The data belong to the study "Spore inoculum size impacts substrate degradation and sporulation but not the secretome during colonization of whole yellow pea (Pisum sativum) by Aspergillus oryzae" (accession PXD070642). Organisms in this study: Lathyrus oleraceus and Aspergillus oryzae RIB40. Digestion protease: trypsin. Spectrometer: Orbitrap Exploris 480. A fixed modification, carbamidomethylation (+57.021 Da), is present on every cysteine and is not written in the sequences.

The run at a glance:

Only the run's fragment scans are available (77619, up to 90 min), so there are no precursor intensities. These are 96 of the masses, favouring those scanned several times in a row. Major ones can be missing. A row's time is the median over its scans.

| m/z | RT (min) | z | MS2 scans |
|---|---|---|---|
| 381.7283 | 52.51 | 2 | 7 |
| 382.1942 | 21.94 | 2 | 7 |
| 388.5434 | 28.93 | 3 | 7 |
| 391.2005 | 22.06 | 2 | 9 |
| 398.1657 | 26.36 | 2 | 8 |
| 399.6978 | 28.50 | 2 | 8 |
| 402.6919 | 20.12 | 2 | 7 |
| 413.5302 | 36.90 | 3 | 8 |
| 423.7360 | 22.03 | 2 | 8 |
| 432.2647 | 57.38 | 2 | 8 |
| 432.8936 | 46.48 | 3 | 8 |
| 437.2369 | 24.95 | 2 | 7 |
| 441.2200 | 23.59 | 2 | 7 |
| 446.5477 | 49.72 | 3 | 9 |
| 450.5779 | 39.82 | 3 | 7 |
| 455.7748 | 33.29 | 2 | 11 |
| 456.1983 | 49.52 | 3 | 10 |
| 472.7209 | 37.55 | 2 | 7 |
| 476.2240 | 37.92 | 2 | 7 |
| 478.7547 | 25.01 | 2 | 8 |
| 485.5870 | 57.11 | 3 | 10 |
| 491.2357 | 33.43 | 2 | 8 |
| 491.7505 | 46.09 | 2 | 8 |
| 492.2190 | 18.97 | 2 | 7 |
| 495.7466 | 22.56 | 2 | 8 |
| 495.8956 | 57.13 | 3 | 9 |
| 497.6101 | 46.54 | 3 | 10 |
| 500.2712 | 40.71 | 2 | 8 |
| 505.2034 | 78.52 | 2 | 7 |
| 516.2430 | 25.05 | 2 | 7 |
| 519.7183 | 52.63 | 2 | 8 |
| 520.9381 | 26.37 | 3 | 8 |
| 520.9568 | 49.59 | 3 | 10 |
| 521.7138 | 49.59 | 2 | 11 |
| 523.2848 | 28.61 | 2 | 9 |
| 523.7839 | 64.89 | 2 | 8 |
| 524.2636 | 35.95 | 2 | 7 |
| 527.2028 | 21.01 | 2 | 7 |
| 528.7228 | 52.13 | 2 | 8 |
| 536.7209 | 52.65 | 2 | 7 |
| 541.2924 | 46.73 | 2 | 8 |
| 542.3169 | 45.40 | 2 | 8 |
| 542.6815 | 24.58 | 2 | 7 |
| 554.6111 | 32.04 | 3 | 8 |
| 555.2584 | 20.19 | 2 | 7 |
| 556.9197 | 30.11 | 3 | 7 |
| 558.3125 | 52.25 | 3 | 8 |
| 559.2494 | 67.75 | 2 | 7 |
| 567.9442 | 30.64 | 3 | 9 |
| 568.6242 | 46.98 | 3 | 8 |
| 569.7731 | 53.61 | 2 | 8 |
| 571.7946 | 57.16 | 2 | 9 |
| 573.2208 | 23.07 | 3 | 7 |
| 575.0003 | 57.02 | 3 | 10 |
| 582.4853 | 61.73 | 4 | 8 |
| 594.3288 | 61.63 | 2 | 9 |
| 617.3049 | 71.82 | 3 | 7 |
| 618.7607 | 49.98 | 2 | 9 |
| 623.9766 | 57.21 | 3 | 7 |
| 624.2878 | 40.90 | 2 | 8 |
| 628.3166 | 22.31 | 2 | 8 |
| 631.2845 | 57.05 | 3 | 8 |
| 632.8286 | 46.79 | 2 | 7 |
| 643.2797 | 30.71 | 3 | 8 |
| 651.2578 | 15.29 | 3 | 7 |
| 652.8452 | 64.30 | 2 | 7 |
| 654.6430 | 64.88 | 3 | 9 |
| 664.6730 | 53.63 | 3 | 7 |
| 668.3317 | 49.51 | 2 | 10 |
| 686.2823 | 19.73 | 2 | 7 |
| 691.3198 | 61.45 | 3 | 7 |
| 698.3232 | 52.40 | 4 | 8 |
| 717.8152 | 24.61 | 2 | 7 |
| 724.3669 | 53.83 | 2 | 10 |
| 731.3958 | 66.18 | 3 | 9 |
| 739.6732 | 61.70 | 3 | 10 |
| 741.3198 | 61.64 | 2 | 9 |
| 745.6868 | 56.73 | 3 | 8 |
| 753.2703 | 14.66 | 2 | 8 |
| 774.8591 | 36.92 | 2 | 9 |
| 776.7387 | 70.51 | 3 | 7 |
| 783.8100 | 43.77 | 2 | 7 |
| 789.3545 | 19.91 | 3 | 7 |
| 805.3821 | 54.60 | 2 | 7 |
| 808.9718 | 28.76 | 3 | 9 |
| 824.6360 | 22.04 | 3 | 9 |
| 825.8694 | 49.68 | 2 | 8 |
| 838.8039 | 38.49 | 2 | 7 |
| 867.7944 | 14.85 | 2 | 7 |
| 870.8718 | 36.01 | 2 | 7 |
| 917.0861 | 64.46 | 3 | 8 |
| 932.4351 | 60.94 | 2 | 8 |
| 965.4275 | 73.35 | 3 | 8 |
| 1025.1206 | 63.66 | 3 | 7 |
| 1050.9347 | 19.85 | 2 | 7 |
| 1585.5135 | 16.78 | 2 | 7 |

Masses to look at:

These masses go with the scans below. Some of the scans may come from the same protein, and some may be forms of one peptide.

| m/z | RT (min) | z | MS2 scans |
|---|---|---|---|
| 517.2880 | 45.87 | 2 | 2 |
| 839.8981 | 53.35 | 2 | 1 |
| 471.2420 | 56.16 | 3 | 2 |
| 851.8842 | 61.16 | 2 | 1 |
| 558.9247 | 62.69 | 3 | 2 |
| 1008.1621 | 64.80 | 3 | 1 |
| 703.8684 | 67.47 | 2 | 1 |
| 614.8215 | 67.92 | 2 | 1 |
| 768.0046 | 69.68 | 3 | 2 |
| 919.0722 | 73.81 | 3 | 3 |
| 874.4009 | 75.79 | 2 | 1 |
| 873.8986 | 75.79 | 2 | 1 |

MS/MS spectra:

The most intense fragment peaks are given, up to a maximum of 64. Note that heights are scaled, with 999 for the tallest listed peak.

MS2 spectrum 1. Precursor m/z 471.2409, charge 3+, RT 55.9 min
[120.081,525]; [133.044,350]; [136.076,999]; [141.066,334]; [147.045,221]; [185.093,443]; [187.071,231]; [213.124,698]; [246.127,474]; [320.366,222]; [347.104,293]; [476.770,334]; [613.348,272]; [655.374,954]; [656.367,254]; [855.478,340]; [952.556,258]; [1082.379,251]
Assignment: GECLPSIPHFVR - 90%
From: feruloyl esterase (AO090005000945, Q2UR69)
What each peak is: y5 = 655.374, y7 = 855.478, y8(2+) = 476.770, b2 = 187.071, b3 = 347.104, F immonium = 120.081, C(cam) immonium = 133.044

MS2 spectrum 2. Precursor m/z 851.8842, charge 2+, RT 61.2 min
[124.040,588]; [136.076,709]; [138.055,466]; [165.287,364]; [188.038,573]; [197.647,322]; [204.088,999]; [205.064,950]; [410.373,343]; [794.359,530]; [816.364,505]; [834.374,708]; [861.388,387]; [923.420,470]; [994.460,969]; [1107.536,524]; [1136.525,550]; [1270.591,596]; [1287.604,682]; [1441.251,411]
Assignment: GM(ox)LDYLAENTDVW(diox)K - 35%
From: Probable endo-beta-1,4-glucanase B (eglB, Q2UPQ4), if the peptide is right
What each peak is: y6 = 794.359, y7 = 923.420, y8 = 994.460, y9 = 1107.536, y10 = 1270.591, b2 = 205.064, Y immonium = 136.076

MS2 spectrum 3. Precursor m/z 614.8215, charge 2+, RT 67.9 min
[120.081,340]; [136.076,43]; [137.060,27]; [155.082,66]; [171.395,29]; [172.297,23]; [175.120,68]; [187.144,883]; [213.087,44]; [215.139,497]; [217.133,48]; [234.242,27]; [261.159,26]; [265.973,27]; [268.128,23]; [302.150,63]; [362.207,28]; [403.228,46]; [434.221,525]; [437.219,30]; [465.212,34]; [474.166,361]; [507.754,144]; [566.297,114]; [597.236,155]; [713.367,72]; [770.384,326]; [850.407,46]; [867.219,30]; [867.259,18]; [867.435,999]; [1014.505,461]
Assignment: TIFPGFYVER - 99%
From: DNA, SC113 (AO090120000430, Q2U606)
What each peak is: y1 = 175.120, y3 = 403.228, y4 = 566.297, y5 = 713.367, y6 = 770.384, y7 = 867.435, y7(2+) = 434.221, y8 = 1014.505, y8(2+) = 507.754, b2 = 215.139, b3 = 362.207, y7-NH3 = 850.407, a2 = 187.144, int(PG) = 155.082, int(IF) = 261.159, int(FPG) = 302.150, int(PGFY) = 465.212, F immonium = 120.081, Y immonium = 136.076

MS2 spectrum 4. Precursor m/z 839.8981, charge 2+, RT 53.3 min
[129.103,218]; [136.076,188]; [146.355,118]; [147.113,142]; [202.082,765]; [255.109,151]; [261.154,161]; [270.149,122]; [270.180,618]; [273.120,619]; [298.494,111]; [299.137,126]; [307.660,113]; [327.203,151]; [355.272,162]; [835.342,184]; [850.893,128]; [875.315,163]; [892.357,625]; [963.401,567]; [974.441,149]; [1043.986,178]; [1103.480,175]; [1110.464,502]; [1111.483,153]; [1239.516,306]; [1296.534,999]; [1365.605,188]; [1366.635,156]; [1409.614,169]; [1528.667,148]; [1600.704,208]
Assignment: VGIIGEFAGGNNDQCK - 99%
From: Probable endo-beta-1,4-glucanase B (eglB, Q2UPQ4)
What each peak is: y1 = 147.113, y7 = 835.342, y8 = 892.357, y9 = 963.401, y10 = 1110.464, y11 = 1239.516, y12 = 1296.534, y13 = 1409.614, b3 = 270.180, a2 = 129.103

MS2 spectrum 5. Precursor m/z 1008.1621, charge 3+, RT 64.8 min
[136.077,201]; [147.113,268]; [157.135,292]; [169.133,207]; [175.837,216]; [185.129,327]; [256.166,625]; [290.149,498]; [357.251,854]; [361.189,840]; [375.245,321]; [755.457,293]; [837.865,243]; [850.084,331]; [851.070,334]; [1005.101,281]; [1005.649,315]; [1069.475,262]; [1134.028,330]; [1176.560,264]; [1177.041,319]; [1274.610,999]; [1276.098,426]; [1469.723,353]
Assignment: IAAFAPVSGAYYQDVSEEACHPTTVPIK with an M+1 precursor - 90%
From: feruloyl esterase (AO090005000945, Q2UR69)
What each peak is: y1 = 147.113, y3 = 357.251, y21(2+) = 1176.560, y23(2+) = 1274.610, b2 = 185.129, b3 = 256.166, a2 = 157.135, int(AAF) = 290.149, int(AAFA) = 361.189, Y immonium = 136.077

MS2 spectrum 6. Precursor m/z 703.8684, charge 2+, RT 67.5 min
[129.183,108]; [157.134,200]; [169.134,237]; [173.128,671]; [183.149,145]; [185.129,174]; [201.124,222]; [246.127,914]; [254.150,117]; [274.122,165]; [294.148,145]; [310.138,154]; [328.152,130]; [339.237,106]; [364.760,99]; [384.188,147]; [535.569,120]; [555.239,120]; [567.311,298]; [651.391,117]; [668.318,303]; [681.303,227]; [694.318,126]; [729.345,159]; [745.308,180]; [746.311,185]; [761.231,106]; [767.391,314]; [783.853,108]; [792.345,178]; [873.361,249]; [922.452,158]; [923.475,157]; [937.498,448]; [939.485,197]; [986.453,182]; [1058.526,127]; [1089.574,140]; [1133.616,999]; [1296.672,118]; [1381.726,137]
Assignment: CIPVGLVIGYCR - 90%
From: Albumin-1 F (P62931, Pisum sativum)
What each peak is: y4 = 555.239, y5 = 668.318, y6 = 767.391, y8 = 937.498, y10 = 1133.616, y10(2+) = 567.311, b2 = 274.122, a2 = 246.127, int(PVG) = 254.150

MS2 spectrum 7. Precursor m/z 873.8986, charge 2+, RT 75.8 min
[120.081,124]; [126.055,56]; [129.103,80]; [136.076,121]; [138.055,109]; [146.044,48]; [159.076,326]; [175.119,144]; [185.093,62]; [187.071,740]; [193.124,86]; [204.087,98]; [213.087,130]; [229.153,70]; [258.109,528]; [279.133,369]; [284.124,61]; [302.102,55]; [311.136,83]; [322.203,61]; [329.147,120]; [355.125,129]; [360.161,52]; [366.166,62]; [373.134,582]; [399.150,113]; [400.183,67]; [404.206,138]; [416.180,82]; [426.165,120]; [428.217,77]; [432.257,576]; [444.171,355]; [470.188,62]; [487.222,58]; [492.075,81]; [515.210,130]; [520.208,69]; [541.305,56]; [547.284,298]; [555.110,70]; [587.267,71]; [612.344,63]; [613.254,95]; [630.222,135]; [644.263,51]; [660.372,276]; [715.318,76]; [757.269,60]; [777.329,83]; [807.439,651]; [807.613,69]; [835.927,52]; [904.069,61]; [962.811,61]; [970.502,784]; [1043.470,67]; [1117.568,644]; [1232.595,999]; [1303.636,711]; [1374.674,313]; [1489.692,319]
Assignment: DAADAADFYFLDGTVR - 99%
From: DNA, SC010 (AO090010000734, Q2TW22)
What each peak is: y1 = 175.119, y4 = 432.257, y5 = 547.284, y6 = 660.372, y7 = 807.439, y8 = 970.502, y9 = 1117.568, y10 = 1232.595, y11 = 1303.636, y12 = 1374.674, y13 = 1489.692, b2 = 187.071, b3 = 258.109, b4 = 373.134, b5 = 444.171, b6 = 515.210, b4-H2O = 355.125, b5-H2O = 426.165, a2 = 159.076, a5 = 416.180, int(AADA) = 329.147, F immonium = 120.081, Y immonium = 136.076

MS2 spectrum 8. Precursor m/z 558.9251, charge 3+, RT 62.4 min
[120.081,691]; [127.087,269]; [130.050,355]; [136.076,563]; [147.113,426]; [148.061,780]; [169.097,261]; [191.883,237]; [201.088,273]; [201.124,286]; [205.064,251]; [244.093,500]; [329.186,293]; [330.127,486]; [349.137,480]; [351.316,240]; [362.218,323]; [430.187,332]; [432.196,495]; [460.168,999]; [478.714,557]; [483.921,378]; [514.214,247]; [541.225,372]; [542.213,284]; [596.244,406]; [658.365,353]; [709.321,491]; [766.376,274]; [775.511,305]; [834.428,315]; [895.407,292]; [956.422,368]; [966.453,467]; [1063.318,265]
Assignment: GM(ox)LDYLAENTDVW(kyn)K - 85%
From: Probable endo-beta-1,4-glucanase B (eglB, Q2UPQ4)
What each peak is: y1 = 147.113, y2(2+) = 169.097, y6 = 766.376, y7 = 895.407, y8 = 966.453, b2 = 205.064, b5 = 596.244, b6 = 709.321, int(ENTD) = 460.168, Y immonium = 136.076

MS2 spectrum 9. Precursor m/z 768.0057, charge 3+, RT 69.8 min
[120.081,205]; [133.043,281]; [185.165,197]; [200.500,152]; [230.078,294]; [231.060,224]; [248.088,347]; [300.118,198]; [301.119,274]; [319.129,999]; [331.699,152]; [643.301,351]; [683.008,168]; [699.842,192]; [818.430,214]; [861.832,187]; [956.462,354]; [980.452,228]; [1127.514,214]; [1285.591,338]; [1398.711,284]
Assignment: unidentified

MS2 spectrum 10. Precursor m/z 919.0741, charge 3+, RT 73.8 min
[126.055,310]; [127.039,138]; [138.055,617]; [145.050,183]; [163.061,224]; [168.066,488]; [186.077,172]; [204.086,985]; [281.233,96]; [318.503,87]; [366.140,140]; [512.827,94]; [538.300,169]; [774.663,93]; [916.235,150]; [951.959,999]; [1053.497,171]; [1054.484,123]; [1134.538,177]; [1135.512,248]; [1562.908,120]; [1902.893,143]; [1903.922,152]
Assignment: no reliable match

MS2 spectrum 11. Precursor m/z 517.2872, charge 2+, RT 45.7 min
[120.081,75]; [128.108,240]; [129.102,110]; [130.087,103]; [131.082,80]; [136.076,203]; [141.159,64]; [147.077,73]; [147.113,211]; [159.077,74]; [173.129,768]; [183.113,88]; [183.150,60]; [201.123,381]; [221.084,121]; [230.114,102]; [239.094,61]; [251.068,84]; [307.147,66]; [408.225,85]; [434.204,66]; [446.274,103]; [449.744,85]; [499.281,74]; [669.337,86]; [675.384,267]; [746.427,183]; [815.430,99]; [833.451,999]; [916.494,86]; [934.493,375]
Assignment: VTSATQWLK - 99%
From: Probable endo-beta-1,4-glucanase B (eglB, Q2UPQ4)
What each peak is: y1 = 147.113, y3 = 446.274, y5 = 675.384, y6 = 746.427, y7 = 833.451, y8 = 934.493, b2 = 201.123, y1-H2O = 129.102, y1-NH3 = 130.087, y7-H2O = 815.430, y7-H2O(2+) = 408.225, y8-H2O = 916.494, b2-H2O = 183.113, a2 = 173.129, int(SA-CO) = 131.082, int(SA) = 159.077, int(TQ) = 230.114

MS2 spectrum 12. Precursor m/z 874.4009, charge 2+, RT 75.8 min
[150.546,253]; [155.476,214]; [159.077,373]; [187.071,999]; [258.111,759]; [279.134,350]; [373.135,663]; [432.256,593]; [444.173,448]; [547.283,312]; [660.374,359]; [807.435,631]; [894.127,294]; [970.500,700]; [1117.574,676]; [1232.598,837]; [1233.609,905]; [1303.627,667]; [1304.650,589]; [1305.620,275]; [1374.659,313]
Assignment: DAADAADFYFLDGTVR with an M+1 precursor - 99%
From: DNA, SC010 (AO090010000734, Q2TW22)
What each peak is: y4 = 432.256, y5 = 547.283, y6 = 660.374, y7 = 807.435, y8 = 970.500, y9 = 1117.574, y10 = 1232.598, y11 = 1303.627, y12 = 1374.659, b2 = 187.071, b3 = 258.111, b4 = 373.135, b5 = 444.173, a2 = 159.077, y10+i = 1233.609

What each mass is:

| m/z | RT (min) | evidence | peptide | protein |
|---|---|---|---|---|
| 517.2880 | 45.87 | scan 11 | VTSATQWLK | eglB |
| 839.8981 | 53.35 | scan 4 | VGIIGEFAGGNNDQCK | eglB |
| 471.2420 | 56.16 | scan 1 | GECLPSIPHFVR | feruloyl esterase (Q2UR69) |
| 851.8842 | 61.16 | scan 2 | GM(ox)LDYLAENTDVW(diox)K (only a guess) | eglB, if the peptide is right |
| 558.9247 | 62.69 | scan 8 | GM(ox)LDYLAENTDVW(kyn)K | eglB |
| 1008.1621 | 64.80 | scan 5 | IAAFAPVSGAYYQDVSEEACHPTTVPIK with an M+1 precursor | feruloyl esterase (Q2UR69) |
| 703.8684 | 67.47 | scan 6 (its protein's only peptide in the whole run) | CIPVGLVIGYCR | Albumin-1 F (P62931) (rests on one peptide) |
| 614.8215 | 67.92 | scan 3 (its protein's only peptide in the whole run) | TIFPGFYVER | DNA, SC113 (Q2U606) (rests on one peptide) |
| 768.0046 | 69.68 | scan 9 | not assigned | - |
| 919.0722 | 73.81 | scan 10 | not assigned | - |
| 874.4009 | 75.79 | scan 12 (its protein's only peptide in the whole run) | DAADAADFYFLDGTVR with an M+1 precursor | DNA, SC010 (Q2TW22) (rests on one peptide) |
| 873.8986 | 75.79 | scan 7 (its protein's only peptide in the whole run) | DAADAADFYFLDGTVR | DNA, SC010 (Q2TW22) (rests on one peptide) |

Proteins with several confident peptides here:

- Scans 1 and 5: 2 peptides of feruloyl esterase (AO090005000945, Q2UR69). These scans cover residues 168-195 and 225-236 of its 326 residues.
- Scans 4, 8 and 11: 3 peptides of Probable endo-beta-1,4-glucanase B (eglB, Q2UPQ4). These scans cover residues 249-257, 262-277 and 282-295 of its 333 residues. Scan 2 may belong here too.